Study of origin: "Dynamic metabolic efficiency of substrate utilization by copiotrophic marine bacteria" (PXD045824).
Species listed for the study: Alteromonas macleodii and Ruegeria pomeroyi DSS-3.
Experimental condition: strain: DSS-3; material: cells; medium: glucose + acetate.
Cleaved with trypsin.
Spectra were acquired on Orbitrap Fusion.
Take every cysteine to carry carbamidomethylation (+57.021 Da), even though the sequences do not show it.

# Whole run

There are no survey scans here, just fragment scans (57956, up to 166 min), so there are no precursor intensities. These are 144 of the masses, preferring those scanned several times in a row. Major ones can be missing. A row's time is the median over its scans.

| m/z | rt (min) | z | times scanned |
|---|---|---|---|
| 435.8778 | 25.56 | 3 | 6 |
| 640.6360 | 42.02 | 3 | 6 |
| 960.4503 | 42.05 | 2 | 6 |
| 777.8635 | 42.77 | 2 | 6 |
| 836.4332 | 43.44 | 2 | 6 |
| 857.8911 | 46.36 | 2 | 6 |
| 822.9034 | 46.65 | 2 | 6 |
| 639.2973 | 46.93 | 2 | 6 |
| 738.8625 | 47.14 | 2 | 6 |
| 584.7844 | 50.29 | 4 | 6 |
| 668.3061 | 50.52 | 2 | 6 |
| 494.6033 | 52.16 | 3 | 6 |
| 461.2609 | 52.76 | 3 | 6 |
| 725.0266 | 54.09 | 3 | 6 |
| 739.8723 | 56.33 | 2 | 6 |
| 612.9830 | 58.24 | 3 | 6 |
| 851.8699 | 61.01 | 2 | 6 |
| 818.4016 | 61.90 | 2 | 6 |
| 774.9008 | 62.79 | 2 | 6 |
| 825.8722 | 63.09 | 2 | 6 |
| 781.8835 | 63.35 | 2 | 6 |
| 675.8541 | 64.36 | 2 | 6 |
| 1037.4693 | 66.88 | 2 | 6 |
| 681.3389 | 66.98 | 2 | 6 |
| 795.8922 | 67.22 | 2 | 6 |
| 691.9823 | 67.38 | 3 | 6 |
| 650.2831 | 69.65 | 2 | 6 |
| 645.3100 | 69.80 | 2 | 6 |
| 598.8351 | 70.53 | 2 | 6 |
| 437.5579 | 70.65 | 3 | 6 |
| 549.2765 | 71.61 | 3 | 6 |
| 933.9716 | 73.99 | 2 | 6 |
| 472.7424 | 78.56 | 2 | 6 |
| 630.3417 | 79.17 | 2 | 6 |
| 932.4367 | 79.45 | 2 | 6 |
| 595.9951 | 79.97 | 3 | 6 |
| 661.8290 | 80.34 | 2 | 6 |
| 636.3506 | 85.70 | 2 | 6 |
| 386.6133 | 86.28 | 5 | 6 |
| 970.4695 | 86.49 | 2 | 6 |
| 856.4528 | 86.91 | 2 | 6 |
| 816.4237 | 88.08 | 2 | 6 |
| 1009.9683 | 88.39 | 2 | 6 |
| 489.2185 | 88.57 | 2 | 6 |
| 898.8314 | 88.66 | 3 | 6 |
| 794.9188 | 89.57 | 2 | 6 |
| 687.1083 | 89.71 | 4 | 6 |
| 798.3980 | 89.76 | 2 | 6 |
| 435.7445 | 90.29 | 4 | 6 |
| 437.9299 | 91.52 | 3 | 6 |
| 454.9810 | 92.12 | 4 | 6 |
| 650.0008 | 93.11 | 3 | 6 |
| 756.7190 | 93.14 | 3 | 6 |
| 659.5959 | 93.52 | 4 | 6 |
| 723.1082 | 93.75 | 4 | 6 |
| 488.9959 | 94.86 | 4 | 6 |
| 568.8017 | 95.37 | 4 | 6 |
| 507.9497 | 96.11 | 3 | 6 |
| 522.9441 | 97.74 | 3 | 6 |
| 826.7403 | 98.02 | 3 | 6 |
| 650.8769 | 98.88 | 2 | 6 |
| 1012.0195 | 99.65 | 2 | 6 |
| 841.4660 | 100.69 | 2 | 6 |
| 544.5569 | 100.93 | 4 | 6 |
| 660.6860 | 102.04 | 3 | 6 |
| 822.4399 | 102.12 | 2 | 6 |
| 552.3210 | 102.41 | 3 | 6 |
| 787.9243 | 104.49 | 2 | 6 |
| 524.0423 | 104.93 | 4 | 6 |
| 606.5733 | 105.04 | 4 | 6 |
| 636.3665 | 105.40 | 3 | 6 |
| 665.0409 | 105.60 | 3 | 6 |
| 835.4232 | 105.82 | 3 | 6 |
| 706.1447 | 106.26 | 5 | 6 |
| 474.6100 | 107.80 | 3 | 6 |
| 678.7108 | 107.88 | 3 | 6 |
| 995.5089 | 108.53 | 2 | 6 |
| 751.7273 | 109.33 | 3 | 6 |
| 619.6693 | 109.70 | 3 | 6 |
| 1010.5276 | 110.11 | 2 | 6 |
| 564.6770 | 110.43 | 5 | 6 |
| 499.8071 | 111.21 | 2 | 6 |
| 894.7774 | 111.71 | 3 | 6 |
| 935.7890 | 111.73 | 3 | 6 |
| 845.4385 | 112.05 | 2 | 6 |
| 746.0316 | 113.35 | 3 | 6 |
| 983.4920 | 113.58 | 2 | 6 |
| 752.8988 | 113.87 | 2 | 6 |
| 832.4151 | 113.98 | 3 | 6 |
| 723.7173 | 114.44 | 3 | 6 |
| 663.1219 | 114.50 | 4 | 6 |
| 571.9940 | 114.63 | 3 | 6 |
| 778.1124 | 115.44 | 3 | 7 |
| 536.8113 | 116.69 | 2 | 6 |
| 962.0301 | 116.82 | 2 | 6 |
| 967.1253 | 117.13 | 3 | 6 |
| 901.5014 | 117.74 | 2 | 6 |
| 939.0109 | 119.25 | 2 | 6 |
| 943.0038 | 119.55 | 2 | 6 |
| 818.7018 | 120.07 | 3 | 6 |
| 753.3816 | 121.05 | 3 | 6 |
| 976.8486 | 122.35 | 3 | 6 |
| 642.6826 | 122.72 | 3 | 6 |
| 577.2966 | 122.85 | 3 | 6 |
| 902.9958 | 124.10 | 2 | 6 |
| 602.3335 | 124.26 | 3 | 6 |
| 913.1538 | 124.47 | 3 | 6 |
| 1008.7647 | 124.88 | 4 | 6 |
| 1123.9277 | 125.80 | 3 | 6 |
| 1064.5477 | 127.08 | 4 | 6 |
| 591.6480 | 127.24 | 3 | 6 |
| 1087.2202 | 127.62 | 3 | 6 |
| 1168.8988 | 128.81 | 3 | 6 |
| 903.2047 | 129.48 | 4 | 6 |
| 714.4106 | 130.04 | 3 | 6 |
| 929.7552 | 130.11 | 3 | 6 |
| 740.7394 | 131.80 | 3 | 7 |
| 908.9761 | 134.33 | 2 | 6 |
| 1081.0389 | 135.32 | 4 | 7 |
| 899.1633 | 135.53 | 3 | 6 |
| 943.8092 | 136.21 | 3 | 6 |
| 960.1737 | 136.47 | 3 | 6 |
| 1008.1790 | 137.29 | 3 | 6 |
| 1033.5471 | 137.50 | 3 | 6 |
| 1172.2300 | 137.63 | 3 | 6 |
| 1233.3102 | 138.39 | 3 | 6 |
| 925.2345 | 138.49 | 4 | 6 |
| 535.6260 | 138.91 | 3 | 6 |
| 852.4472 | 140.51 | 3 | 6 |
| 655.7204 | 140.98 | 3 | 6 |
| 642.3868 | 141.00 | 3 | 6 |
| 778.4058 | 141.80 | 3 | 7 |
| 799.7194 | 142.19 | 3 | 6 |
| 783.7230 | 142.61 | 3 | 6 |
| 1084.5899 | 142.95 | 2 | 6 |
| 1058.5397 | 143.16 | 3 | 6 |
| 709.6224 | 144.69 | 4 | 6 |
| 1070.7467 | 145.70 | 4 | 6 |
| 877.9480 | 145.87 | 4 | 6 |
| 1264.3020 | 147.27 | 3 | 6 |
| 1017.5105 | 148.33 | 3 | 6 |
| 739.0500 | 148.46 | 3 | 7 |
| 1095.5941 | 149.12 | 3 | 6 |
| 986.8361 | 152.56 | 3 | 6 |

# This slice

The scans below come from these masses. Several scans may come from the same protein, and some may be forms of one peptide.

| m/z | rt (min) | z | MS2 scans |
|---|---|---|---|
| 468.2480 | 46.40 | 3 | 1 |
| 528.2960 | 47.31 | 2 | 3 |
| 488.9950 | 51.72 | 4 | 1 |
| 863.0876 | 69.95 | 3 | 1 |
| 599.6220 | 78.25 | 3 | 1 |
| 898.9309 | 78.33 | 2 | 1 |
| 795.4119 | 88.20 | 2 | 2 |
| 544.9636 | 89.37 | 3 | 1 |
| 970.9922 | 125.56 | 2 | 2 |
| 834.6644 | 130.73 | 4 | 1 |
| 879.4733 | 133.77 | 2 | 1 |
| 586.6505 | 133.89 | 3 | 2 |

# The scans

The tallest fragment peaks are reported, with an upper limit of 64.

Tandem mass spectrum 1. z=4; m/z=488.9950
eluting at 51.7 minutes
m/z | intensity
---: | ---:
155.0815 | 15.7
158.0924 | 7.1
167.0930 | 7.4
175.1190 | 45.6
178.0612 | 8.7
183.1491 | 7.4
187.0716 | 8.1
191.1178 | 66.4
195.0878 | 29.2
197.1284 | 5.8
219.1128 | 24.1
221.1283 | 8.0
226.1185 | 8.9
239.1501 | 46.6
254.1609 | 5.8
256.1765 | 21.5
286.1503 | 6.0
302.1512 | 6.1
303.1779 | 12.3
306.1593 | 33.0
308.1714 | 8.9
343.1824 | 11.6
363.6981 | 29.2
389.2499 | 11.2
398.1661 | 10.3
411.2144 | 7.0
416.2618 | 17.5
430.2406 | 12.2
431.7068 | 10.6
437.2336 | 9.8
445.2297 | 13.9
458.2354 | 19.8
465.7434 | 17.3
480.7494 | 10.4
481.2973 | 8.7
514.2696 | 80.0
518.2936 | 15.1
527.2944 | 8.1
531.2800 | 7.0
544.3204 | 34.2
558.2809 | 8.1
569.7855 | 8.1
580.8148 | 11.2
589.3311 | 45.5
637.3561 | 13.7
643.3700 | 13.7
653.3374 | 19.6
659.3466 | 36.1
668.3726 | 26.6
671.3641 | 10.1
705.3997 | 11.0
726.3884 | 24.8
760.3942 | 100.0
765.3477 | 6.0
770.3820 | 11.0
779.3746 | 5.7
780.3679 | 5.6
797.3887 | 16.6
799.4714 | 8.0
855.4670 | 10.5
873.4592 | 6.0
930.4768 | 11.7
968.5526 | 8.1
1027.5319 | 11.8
Best candidate: VRPQGDSGEPGFHAETLR, probability 99%
Protein: ABC transporter, transmembrane ATP-binding protein, putative (SPO0574, Q5LVX1)
Peak annotations: 155.0815 int(PG) | 158.0924 y1-NH3 | 175.1190 y1 | 187.0716 int(GE) | 226.1185 int(PQ) | 239.1501 b2-NH3 | 254.1609 int(RP) | 256.1765 b2 | 302.1512 int(PGF) | 343.1824 y9³⁺ | 363.6981 y6²⁺ | 389.2499 y3 | 398.1661 int(PQGD) | 437.2336 y7²⁺ | 465.7434 y8²⁺ | 514.2696 y9²⁺ | 518.2936 y4 | 569.7855 y10-H2O²⁺ | 589.3311 y5 | 653.3374 b6 | 726.3884 y6 | 779.3746 b8-H2O | 780.3679 b8-NH3 | 797.3887 b8 | 873.4592 y7 | 930.4768 y8 | 1027.5319 y9
Likely also present: AFTDQIQR/2 at m/z 489.75, with 219.1128 b2 | 303.1779 y2 | 416.2618 y3 | 544.3204 y4 | 659.3466 y5 | 760.3942 y6

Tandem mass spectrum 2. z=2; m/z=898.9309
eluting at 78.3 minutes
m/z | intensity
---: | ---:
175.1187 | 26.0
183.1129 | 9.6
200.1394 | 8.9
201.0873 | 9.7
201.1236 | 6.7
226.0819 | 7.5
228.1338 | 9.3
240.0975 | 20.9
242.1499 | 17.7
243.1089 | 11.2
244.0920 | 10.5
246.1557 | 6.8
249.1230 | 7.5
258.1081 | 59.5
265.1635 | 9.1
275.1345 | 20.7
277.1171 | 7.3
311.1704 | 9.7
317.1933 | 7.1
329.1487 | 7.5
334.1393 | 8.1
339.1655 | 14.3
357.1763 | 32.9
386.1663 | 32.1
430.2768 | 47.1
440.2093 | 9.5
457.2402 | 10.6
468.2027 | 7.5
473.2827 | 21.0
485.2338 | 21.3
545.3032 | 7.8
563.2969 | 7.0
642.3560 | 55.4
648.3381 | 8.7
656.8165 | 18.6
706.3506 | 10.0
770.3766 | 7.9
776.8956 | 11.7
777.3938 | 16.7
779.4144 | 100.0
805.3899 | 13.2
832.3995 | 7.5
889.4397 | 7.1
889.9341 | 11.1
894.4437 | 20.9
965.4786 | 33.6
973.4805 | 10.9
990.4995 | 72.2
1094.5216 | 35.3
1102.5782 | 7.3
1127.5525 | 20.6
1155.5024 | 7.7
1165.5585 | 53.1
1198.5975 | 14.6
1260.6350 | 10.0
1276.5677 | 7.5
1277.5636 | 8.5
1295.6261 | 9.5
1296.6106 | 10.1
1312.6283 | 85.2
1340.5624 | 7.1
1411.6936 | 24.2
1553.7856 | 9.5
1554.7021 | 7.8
Best candidate: GAEQVFAEADHPDLAAR, probability 99%
Protein: ABC transporter, transmembrane ATP-binding protein, putative (SPO0574, Q5LVX1)
Peak annotations: 175.1187 y1 | 200.1394 int(QV-CO) | 201.0873 int(AE) | 228.1338 int(QV) | 240.0975 b3-H2O | 246.1557 y2 | 258.1081 b3 | 317.1933 y3 | 339.1655 int(EQV-H2O) | 357.1763 int(EQV) | 386.1663 b4 | 430.2768 y4 | 457.2402 a5 | 485.2338 b5 | 545.3032 y5 | 642.3560 y6 | 656.8165 y12²⁺ | 706.3506 y13²⁺ | 770.3766 y14²⁺ | 779.4144 y7 | 894.4437 y8 | 965.4786 y9 | 1094.5216 y10 | 1155.5024 b11 | 1165.5585 y11 | 1312.6283 y12 | 1411.6936 y13
Likely also present: NQGPSLAHPFGTDQLGR/2 at m/z 897.95, with 243.1089 b2 | 473.2827 y4 | 805.3899 b8 | 990.4995 y9 | 1127.5525 y10 | 1198.5975 y11

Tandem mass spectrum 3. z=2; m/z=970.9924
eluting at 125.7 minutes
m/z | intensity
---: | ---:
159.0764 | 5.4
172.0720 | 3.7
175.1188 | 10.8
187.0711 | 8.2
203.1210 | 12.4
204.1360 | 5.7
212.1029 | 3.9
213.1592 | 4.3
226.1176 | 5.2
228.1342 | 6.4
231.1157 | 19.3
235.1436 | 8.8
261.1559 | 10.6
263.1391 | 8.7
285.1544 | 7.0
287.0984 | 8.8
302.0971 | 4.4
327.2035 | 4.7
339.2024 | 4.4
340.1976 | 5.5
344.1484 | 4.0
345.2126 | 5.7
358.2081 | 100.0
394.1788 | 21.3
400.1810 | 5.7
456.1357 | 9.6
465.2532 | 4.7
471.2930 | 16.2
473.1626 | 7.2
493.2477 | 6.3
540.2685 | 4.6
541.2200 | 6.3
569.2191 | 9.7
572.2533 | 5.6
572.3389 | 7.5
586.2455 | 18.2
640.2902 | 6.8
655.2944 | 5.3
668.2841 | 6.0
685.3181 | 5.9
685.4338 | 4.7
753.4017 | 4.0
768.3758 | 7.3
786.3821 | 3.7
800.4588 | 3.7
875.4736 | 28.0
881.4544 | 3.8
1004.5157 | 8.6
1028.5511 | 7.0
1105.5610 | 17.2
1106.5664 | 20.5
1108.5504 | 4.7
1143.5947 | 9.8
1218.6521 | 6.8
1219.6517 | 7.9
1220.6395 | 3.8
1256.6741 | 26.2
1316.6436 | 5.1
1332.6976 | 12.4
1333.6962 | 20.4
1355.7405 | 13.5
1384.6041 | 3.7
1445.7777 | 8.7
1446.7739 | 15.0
Best candidate: DADGNLVLDDLDLTLPGGK, probability 99%
Protein: ABC transporter, transmembrane ATP-binding protein, putative (SPO0574, Q5LVX1)
Peak annotations: 159.0764 a2 | 172.0720 int(GN) | 187.0711 b2 | 204.1360 y2 | 212.1029 int(PGG) | 213.1592 int(LV) | 228.1342 int(NL) | 261.1559 y3 | 285.1544 int(GNL) | 287.0984 int(DGN) | 302.0971 b3 | 327.2035 int(NLV) | 340.1976 y4-H2O | 358.2081 y4 | 400.1810 int(DGNL) | 456.1357 b5-NH3 | 471.2930 y5 | 473.1626 b5 | 569.2191 b6-NH3 | 572.3389 y6 | 586.2455 b6 | 668.2841 b7-NH3 | 685.3181 b7 | 685.4338 y7 | 800.4588 y8 | 1028.5511 y10 | 1143.5947 y11 | 1256.6741 y12 | 1355.7405 y13
Likely also present: MVYVLNLTEPNGLFTAR/2 at m/z 969.51, with 175.1188 y1 | 231.1157 b2 | 394.1788 b3 | 493.2477 b4 | 875.4736 y8 | 1004.5157 y9 | 1105.5610 y10 | 1218.6521 y11 | 1332.6976 y12 | 1445.7777 y13

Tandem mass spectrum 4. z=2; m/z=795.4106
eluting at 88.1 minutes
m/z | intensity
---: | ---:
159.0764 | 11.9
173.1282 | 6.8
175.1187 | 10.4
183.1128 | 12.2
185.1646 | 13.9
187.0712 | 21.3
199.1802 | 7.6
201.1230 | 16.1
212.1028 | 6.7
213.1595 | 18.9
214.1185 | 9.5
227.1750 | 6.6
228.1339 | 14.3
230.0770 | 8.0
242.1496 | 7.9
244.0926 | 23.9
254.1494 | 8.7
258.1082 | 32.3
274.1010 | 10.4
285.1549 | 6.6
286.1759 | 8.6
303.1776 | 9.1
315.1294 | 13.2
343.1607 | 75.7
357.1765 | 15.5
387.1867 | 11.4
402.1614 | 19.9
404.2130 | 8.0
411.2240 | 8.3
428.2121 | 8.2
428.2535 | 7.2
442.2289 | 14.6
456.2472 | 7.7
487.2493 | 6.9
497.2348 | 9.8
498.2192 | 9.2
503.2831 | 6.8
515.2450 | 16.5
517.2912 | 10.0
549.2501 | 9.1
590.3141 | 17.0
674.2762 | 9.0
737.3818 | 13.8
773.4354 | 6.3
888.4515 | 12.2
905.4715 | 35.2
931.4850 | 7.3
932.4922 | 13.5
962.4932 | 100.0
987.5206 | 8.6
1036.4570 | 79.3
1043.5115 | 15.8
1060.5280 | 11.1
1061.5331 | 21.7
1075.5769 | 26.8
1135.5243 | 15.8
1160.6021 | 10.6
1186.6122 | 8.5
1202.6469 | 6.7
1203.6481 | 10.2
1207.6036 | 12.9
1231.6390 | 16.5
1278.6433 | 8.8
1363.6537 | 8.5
Best candidate: ISADQIGPAFSDQIK, probability 99%
Protein: ABC transporter, transmembrane ATP-binding protein, putative (SPO0574, Q5LVX1)
Peak annotations: 173.1282 a2 | 183.1128 b2-H2O | 201.1230 b2 | 254.1494 b3-H2O | 274.1010 int(SAD) | 315.1294 int(ADQ) | 357.1765 int(DQI) | 387.1867 b4 | 402.1614 int(SADQ) | 428.2121 int(ADQI) | 487.2493 a5 | 497.2348 b5-H2O | 498.2192 b5-NH3 | 503.2831 y4 | 515.2450 b5 | 590.3141 y5 | 737.3818 y6 | 888.4515 y8-NH3 | 905.4715 y8 | 962.4932 y9 | 1075.5769 y10 | 1186.6122 y11-NH3

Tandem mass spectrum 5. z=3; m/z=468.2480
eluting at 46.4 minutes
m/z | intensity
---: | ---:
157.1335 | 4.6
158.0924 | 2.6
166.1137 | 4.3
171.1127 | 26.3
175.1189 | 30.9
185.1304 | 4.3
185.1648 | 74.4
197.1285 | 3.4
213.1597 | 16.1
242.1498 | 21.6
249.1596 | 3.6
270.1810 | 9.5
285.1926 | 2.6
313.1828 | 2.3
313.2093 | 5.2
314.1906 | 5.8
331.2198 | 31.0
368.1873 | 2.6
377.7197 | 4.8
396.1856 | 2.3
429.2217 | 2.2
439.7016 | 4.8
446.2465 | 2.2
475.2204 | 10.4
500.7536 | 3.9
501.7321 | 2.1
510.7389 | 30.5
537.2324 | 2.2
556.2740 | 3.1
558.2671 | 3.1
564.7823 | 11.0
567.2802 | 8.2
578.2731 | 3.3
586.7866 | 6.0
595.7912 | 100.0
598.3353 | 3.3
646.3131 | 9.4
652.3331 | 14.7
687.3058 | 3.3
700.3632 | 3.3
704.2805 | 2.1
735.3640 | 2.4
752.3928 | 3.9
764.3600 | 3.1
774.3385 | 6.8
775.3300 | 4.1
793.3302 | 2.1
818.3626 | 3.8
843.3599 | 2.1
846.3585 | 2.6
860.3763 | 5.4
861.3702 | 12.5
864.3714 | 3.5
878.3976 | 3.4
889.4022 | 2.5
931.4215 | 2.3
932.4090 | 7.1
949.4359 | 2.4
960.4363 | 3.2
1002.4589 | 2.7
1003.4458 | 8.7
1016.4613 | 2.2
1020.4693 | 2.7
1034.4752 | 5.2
Best candidate: VIGIAASSEEDRR, probability 99%
Protein: ABC transporter, transmembrane ATP-binding protein, putative (SPO0574, Q5LVX1)
Peak annotations: 157.1335 int(IA-CO) | 158.0924 y1-NH3 | 166.1137 y2²⁺ | 171.1127 int(IG) | 175.1189 y1 | 185.1304 int(IA) | 185.1648 a2 | 213.1597 b2 | 242.1498 int(GIA) | 270.1810 b3 | 313.2093 y2-H2O | 314.1906 y2-NH3 | 331.2198 y2 | 396.1856 y6²⁺ | 429.2217 y3-NH3 | 439.7016 y7²⁺ | 446.2465 y3 | 475.2204 y8²⁺ | 501.7321 y9-H2O²⁺ | 510.7389 y9²⁺ | 558.2671 y4-NH3 | 567.2802 y10²⁺ | 586.7866 y11-H2O²⁺ | 595.7912 y11²⁺ | 652.3331 y12²⁺ | 687.3058 y5-NH3 | 774.3385 y6-NH3 | 861.3702 y7-NH3 | 878.3976 y7 | 931.4215 y8-H2O | 932.4090 y8-NH3 | 949.4359 y8 | 1002.4589 y9-H2O | 1003.4458 y9-NH3 | 1020.4693 y9

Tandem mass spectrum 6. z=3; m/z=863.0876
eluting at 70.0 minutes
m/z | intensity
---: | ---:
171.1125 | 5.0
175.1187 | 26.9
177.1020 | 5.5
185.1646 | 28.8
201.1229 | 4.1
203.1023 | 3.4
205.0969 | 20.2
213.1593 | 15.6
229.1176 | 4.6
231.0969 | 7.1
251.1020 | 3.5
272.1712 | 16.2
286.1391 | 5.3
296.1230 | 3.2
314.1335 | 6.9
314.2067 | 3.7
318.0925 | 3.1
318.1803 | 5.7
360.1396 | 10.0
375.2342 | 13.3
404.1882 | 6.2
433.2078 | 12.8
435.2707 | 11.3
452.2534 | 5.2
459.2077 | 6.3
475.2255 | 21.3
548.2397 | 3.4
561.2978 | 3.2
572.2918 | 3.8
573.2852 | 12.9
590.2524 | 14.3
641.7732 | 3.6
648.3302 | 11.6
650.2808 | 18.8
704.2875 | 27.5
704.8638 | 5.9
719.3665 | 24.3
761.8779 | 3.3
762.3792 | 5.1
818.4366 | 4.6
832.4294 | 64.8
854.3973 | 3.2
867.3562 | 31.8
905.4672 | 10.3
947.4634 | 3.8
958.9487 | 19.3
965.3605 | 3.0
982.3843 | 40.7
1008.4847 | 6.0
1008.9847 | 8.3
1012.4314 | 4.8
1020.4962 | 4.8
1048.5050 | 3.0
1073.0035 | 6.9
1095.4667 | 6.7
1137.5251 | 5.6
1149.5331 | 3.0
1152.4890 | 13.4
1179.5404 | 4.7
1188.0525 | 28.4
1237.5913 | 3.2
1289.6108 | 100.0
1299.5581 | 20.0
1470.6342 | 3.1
Best candidate: IVTEEVPRQQEEEDSVASADLSR, probability 99%
Protein: ABC transporter, transmembrane ATP-binding protein, putative (SPO0574, Q5LVX1)
Peak annotations: 175.1187 y1 | 185.1646 a2 | 213.1593 b2 | 314.2067 b3 | 360.1396 int(TEE) | 375.2342 y3 | 459.2077 int(VTEE) | 561.2978 y5 | 572.2918 b5 | 648.3302 y6 | 719.3665 y7 | 818.4366 y8 | 905.4672 y9 | 958.9487 y17²⁺ | 1008.4847 y18²⁺ | 1008.9847 y18²⁺ 13C | 1020.4962 y10 | 1073.0035 y19²⁺ | 1137.5251 y20²⁺ | 1149.5331 y11 | 1179.5404 y21-NH3²⁺ | 1188.0525 y21²⁺ | 1237.5913 y22²⁺

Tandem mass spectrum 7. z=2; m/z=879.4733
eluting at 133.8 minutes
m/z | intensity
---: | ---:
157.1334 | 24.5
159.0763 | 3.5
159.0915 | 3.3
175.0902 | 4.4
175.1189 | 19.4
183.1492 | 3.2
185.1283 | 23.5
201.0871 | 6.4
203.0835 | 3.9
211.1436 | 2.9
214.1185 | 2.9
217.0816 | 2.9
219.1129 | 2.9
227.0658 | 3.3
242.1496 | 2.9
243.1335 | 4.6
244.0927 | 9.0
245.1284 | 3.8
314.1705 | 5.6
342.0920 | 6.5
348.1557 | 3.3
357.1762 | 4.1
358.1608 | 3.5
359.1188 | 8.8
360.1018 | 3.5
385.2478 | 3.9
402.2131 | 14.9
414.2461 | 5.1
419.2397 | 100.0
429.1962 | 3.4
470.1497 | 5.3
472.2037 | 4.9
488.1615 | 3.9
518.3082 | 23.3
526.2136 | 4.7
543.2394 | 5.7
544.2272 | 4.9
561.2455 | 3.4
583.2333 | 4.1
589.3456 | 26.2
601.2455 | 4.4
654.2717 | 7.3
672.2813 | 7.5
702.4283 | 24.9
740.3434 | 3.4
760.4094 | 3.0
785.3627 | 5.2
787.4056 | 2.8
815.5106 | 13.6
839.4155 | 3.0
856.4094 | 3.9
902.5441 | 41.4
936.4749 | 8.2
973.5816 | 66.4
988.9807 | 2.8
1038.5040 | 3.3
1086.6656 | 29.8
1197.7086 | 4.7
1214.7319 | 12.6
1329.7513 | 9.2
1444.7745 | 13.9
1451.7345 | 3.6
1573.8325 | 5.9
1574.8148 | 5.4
Best candidate: ALEDDQLASLLAVPFR, probability 99%
Protein: ABC transporter, transmembrane ATP-binding protein, putative (SPO0574, Q5LVX1)
Peak annotations: 157.1334 a2 | 159.0763 int(AS) | 175.1189 y1 | 185.1283 b2 | 242.1496 int(QL) | 243.1335 int(LE) | 244.0927 int(DQ) | 245.1284 int(PF) | 314.1705 b3 | 342.0920 int(EDD-H2O) | 357.1762 int(DQL) | 358.1608 int(LED) | 359.1188 int(DDQ) | 360.1018 int(EDD) | 402.2131 y3-NH3 | 419.2397 y3 | 429.1962 b4 | 472.2037 int(DDQL) | 488.1615 int(EDDQ) | 518.3082 y4 | 526.2136 b5-H2O | 544.2272 b5 | 589.3456 y5 | 654.2717 b6-H2O | 672.2813 b6 | 702.4283 y6 | 785.3627 b7 | 815.5106 y7 | 856.4094 b8 | 902.5441 y8 | 973.5816 y9 | 1038.5040 b10-H2O | 1086.6656 y10 | 1197.7086 y11-NH3 | 1214.7319 y11 | 1329.7513 y12 | 1444.7745 y13 | 1573.8325 y14

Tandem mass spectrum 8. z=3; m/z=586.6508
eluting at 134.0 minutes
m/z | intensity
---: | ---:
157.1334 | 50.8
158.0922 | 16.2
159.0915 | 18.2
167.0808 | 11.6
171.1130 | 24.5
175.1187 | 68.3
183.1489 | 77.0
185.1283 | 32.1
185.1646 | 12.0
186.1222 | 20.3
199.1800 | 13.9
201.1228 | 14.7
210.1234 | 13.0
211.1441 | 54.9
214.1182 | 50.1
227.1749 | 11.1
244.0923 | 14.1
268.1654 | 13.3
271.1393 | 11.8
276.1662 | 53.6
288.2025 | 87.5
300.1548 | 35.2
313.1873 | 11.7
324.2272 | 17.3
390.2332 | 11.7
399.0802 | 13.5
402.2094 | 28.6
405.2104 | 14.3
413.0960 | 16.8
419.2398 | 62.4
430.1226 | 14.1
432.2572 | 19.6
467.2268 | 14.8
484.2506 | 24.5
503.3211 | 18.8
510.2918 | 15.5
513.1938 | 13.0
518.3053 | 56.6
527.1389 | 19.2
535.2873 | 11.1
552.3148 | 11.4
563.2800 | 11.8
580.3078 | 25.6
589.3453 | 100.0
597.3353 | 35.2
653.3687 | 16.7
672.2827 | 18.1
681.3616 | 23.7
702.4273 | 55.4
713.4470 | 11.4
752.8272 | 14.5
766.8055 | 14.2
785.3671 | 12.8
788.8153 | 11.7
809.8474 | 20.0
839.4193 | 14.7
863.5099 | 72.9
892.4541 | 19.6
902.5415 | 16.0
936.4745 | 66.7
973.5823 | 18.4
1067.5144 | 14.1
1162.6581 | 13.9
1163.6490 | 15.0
The same neutral mass as scan 7, at another charge and at about the same time. Recurring here: that scan's b7, y1, y3, y4, y5, y6, y8 and y9.
Best candidate: ALEDDQLASLLAVPFR, probability 99%
Protein: ABC transporter, transmembrane ATP-binding protein, putative (SPO0574, Q5LVX1)
Peak annotations: 157.1334 a2 | 158.0922 y1-NH3 | 175.1187 y1 | 185.1283 b2 | 210.1234 y3²⁺ | 268.1654 int(AVP) | 313.1873 int(QLA) | 402.2094 y3-NH3 | 419.2398 y3 | 518.3053 y4 | 589.3453 y5 | 672.2827 b6 | 702.4273 y6 | 785.3671 b7 | 902.5415 y8 | 973.5823 y9

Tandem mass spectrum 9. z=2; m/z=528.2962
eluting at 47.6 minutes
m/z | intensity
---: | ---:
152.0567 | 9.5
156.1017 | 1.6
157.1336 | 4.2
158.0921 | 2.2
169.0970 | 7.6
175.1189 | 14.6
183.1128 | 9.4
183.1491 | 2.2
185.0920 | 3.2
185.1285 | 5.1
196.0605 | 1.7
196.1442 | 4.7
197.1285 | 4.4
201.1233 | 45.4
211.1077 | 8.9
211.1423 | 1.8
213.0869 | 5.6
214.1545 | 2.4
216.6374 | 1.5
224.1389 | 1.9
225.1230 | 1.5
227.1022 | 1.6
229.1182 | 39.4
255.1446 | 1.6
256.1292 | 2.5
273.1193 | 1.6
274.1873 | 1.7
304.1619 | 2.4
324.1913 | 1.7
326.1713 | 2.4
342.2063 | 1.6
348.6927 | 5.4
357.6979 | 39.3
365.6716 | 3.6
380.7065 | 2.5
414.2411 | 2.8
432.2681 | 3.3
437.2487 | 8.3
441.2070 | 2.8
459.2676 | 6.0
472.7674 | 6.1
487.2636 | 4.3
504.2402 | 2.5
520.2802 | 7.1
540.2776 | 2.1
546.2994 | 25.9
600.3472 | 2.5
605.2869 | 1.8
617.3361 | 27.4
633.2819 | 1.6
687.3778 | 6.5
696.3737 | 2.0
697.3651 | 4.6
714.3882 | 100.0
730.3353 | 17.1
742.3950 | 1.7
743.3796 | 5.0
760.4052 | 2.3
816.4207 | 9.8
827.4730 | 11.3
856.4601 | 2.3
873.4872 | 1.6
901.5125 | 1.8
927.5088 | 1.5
Best candidate: EVLPASGQVR, probability 99%
Protein: ABC transporter, transmembrane ATP-binding protein, putative (SPO0574, Q5LVX1)
Peak annotations: 158.0921 y1-NH3 | 169.0970 int(PA) | 175.1189 y1 | 183.1491 int(LP-CO) | 201.1233 a2 | 211.1077 b2-H2O | 211.1423 int(LP) | 229.1182 b2 | 256.1292 int(PAS) | 273.1193 int(SGQ) | 274.1873 y2 | 324.1913 b3-H2O | 342.2063 b3 | 348.6927 y7-H2O²⁺ | 357.6979 y7²⁺ | 414.2411 y8²⁺ | 441.2070 int(PASGQ) | 459.2676 y4 | 540.2776 int(PASGQV) | 546.2994 y5 | 617.3361 y6 | 696.3737 y7-H2O | 697.3651 y7-NH3 | 714.3882 y7 | 827.4730 y8
Likely also present: QLESLQSPR/2 at m/z 529.29, with 487.2636 y4 | 600.3472 y5 | 687.3778 y6 | 816.4207 y7

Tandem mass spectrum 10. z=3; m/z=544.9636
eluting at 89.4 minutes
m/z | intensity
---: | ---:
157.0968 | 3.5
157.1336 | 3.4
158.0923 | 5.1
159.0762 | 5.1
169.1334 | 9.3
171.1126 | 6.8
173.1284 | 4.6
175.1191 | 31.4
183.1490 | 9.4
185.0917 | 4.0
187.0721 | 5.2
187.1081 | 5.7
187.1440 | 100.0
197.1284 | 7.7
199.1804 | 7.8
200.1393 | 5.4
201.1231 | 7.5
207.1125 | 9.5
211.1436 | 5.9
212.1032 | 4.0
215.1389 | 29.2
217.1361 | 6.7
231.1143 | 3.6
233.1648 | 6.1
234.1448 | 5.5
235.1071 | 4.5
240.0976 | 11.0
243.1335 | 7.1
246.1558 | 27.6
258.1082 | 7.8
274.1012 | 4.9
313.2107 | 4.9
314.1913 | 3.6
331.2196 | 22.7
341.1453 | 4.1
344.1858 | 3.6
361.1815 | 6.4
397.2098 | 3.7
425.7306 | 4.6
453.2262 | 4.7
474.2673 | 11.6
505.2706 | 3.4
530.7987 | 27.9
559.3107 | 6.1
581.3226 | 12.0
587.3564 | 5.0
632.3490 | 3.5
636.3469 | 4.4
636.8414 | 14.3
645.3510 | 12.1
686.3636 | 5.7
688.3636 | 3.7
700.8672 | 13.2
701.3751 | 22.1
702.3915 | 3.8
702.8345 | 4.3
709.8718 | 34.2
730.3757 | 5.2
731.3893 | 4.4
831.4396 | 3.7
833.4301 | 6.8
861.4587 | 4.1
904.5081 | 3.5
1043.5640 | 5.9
Best candidate: TLEQTPLFSGLDRR, probability 99%
Protein: ABC transporter, transmembrane ATP-binding protein, putative (SPO0574, Q5LVX1)
Peak annotations: 158.0923 y1-NH3 | 171.1126 int(GL) | 175.1191 y1 | 183.1490 int(PL-CO) | 187.1440 a2 | 197.1284 b2-H2O | 207.1125 int(FS-CO) | 211.1436 int(PL) | 215.1389 b2 | 235.1071 int(FS) | 240.0976 int(EQ-H2O) | 243.1335 int(LE) | 258.1082 int(EQ) | 313.2107 y2-H2O | 314.1913 y2-NH3 | 331.2196 y2 | 344.1858 b3 | 425.7306 y7²⁺ | 530.7987 y9²⁺ | 581.3226 y10²⁺ | 636.3469 y11-H2O²⁺ | 636.8414 y11-NH3²⁺ | 645.3510 y11²⁺ | 686.3636 y6-NH3 | 700.8672 y12-H2O²⁺ | 701.3751 y12-H2O²⁺ 13C | 709.8718 y12²⁺ | 833.4301 y7-NH3 | 1043.5640 y9-NH3

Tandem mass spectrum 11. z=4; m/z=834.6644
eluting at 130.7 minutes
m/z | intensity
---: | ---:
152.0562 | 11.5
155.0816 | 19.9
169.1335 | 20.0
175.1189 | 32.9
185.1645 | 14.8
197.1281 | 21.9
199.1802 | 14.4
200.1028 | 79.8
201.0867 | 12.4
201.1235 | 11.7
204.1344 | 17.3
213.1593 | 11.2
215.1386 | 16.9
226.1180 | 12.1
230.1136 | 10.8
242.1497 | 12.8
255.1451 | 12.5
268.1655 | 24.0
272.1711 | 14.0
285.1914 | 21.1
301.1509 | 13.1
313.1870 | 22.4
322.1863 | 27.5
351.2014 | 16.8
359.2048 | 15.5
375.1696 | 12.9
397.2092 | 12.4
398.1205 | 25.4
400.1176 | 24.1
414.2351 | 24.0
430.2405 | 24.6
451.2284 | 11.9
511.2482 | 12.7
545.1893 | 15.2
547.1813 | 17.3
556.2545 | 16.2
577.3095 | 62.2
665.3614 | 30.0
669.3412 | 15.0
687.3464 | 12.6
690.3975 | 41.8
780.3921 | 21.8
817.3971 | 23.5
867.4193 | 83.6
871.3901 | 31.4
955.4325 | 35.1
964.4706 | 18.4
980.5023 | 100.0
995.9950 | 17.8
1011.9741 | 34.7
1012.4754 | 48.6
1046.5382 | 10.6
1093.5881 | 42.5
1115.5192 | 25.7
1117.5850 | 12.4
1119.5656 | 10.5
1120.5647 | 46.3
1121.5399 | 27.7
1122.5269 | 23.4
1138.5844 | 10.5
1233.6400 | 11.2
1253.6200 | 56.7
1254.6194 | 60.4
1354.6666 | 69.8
Best candidate: AGLAGQAHFFDPDHYNPALPVAENLLFASPR, probability 90%
Protein: ABC transporter, transmembrane ATP-binding protein, putative (SPO0574, Q5LVX1)
Peak annotations: 175.1189 y1 | 242.1497 b3 | 255.1451 y2-NH3 | 268.1655 int(PVA) | 272.1711 y2 | 285.1914 a4 | 313.1870 b4 | 359.2048 y3 | 397.2092 int(PVAE) | 430.2405 y4 | 511.2482 int(PVAEN) | 577.3095 y5 | 690.3975 y6 | 871.3901 b16²⁺ | 955.4325 b18²⁺ | 1011.9741 b19²⁺ | 1012.4754 b19²⁺ 13C | 1115.5192 b11

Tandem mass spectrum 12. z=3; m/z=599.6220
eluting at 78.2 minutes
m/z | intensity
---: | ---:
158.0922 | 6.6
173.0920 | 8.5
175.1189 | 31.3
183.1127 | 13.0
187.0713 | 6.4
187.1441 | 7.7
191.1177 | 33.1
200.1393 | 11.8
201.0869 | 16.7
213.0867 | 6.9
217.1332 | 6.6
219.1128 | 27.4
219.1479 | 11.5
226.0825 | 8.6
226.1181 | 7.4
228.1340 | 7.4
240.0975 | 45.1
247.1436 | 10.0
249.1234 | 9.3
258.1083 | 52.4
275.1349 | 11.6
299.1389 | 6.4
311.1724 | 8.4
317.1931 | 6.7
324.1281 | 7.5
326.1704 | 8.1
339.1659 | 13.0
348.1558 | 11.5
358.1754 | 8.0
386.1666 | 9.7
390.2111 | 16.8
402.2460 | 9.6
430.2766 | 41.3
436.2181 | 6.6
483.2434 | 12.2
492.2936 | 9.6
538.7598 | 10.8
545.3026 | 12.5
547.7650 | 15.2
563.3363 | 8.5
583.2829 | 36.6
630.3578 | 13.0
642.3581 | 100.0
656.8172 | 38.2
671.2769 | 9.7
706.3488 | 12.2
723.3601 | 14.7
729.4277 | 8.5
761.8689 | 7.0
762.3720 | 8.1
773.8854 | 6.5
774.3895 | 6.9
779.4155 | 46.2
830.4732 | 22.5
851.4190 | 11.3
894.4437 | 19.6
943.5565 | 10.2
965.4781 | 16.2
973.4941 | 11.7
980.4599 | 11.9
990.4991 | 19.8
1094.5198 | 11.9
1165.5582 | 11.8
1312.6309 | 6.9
The same neutral mass as scan 2, at another charge and at about the same time. Shared peaks include that scan's y7, y8, y9, y10, y11, y12, y12²⁺ and y13²⁺.
Best candidate: GAEQVFAEADHPDLAAR, probability 99%
Protein: ABC transporter, transmembrane ATP-binding protein, putative (SPO0574, Q5LVX1)
Peak annotations: 158.0922 y1-NH3 | 173.0920 int(AE-CO) | 175.1189 y1 | 187.0713 int(AD) | 191.1177 int(FA-CO) | 200.1393 int(QV-CO) | 201.0869 int(AE) | 213.0867 int(PD) | 219.1128 int(FA) | 219.1479 int(VF-CO) | 228.1340 int(QV) | 240.0975 b3-H2O | 247.1436 int(VF) | 258.1083 b3 | 317.1931 y3 | 324.1281 int(ADH) | 326.1704 int(PDL) | 348.1558 int(FAE) | 386.1666 b4 | 390.2111 y7²⁺ | 430.2766 y4 | 483.2434 y9²⁺ | 538.7598 y10-H2O²⁺ | 545.3026 y5 | 547.7650 y10²⁺ | 583.2829 y11²⁺ | 642.3581 y6 | 656.8172 y12²⁺ | 706.3488 y13²⁺ | 761.8689 y14-NH3²⁺ | 762.3720 y14-NH3²⁺ 13C | 779.4155 y7 | 894.4437 y8 | 965.4781 y9 | 1094.5198 y10 | 1165.5582 y11 | 1312.6309 y12

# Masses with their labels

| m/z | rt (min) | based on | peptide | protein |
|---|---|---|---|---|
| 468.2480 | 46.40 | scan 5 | VIGIAASSEEDRR | ABC transporter, transmembrane ATP-binding protein, putative (Q5LVX1) |
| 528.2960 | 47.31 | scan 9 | EVLPASGQVR | ABC transporter, transmembrane ATP-binding protein, putative (Q5LVX1) |
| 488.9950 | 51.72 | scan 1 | VRPQGDSGEPGFHAETLR | ABC transporter, transmembrane ATP-binding protein, putative (Q5LVX1) |
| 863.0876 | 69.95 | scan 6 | IVTEEVPRQQEEEDSVASADLSR | ABC transporter, transmembrane ATP-binding protein, putative (Q5LVX1) |
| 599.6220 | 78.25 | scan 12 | GAEQVFAEADHPDLAAR | ABC transporter, transmembrane ATP-binding protein, putative (Q5LVX1) |
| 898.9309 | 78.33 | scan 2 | GAEQVFAEADHPDLAAR | ABC transporter, transmembrane ATP-binding protein, putative (Q5LVX1) |
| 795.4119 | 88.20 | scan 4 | ISADQIGPAFSDQIK | ABC transporter, transmembrane ATP-binding protein, putative (Q5LVX1) |
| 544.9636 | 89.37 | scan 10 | TLEQTPLFSGLDRR | ABC transporter, transmembrane ATP-binding protein, putative (Q5LVX1) |
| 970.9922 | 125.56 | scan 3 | DADGNLVLDDLDLTLPGGK | ABC transporter, transmembrane ATP-binding protein, putative (Q5LVX1) |
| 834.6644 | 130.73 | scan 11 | AGLAGQAHFFDPDHYNPALPVAENLLFASPR | ABC transporter, transmembrane ATP-binding protein, putative (Q5LVX1) |
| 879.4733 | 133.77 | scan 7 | ALEDDQLASLLAVPFR | ABC transporter, transmembrane ATP-binding protein, putative (Q5LVX1) |
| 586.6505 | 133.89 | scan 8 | ALEDDQLASLLAVPFR | ABC transporter, transmembrane ATP-binding protein, putative (Q5LVX1) |

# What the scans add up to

- Scans 1, 2, 3, 4, 5, 6, 7, 8, 9, 10, 11 and 12: 10 peptides of ABC transporter, transmembrane ATP-binding protein, putative (SPO0574, Q5LVX1). These scans cover residues 387-418, 427-436, 478-495, 542-558, 573-603, 682-712, 876-898 and 902-915 of its 1032 residues.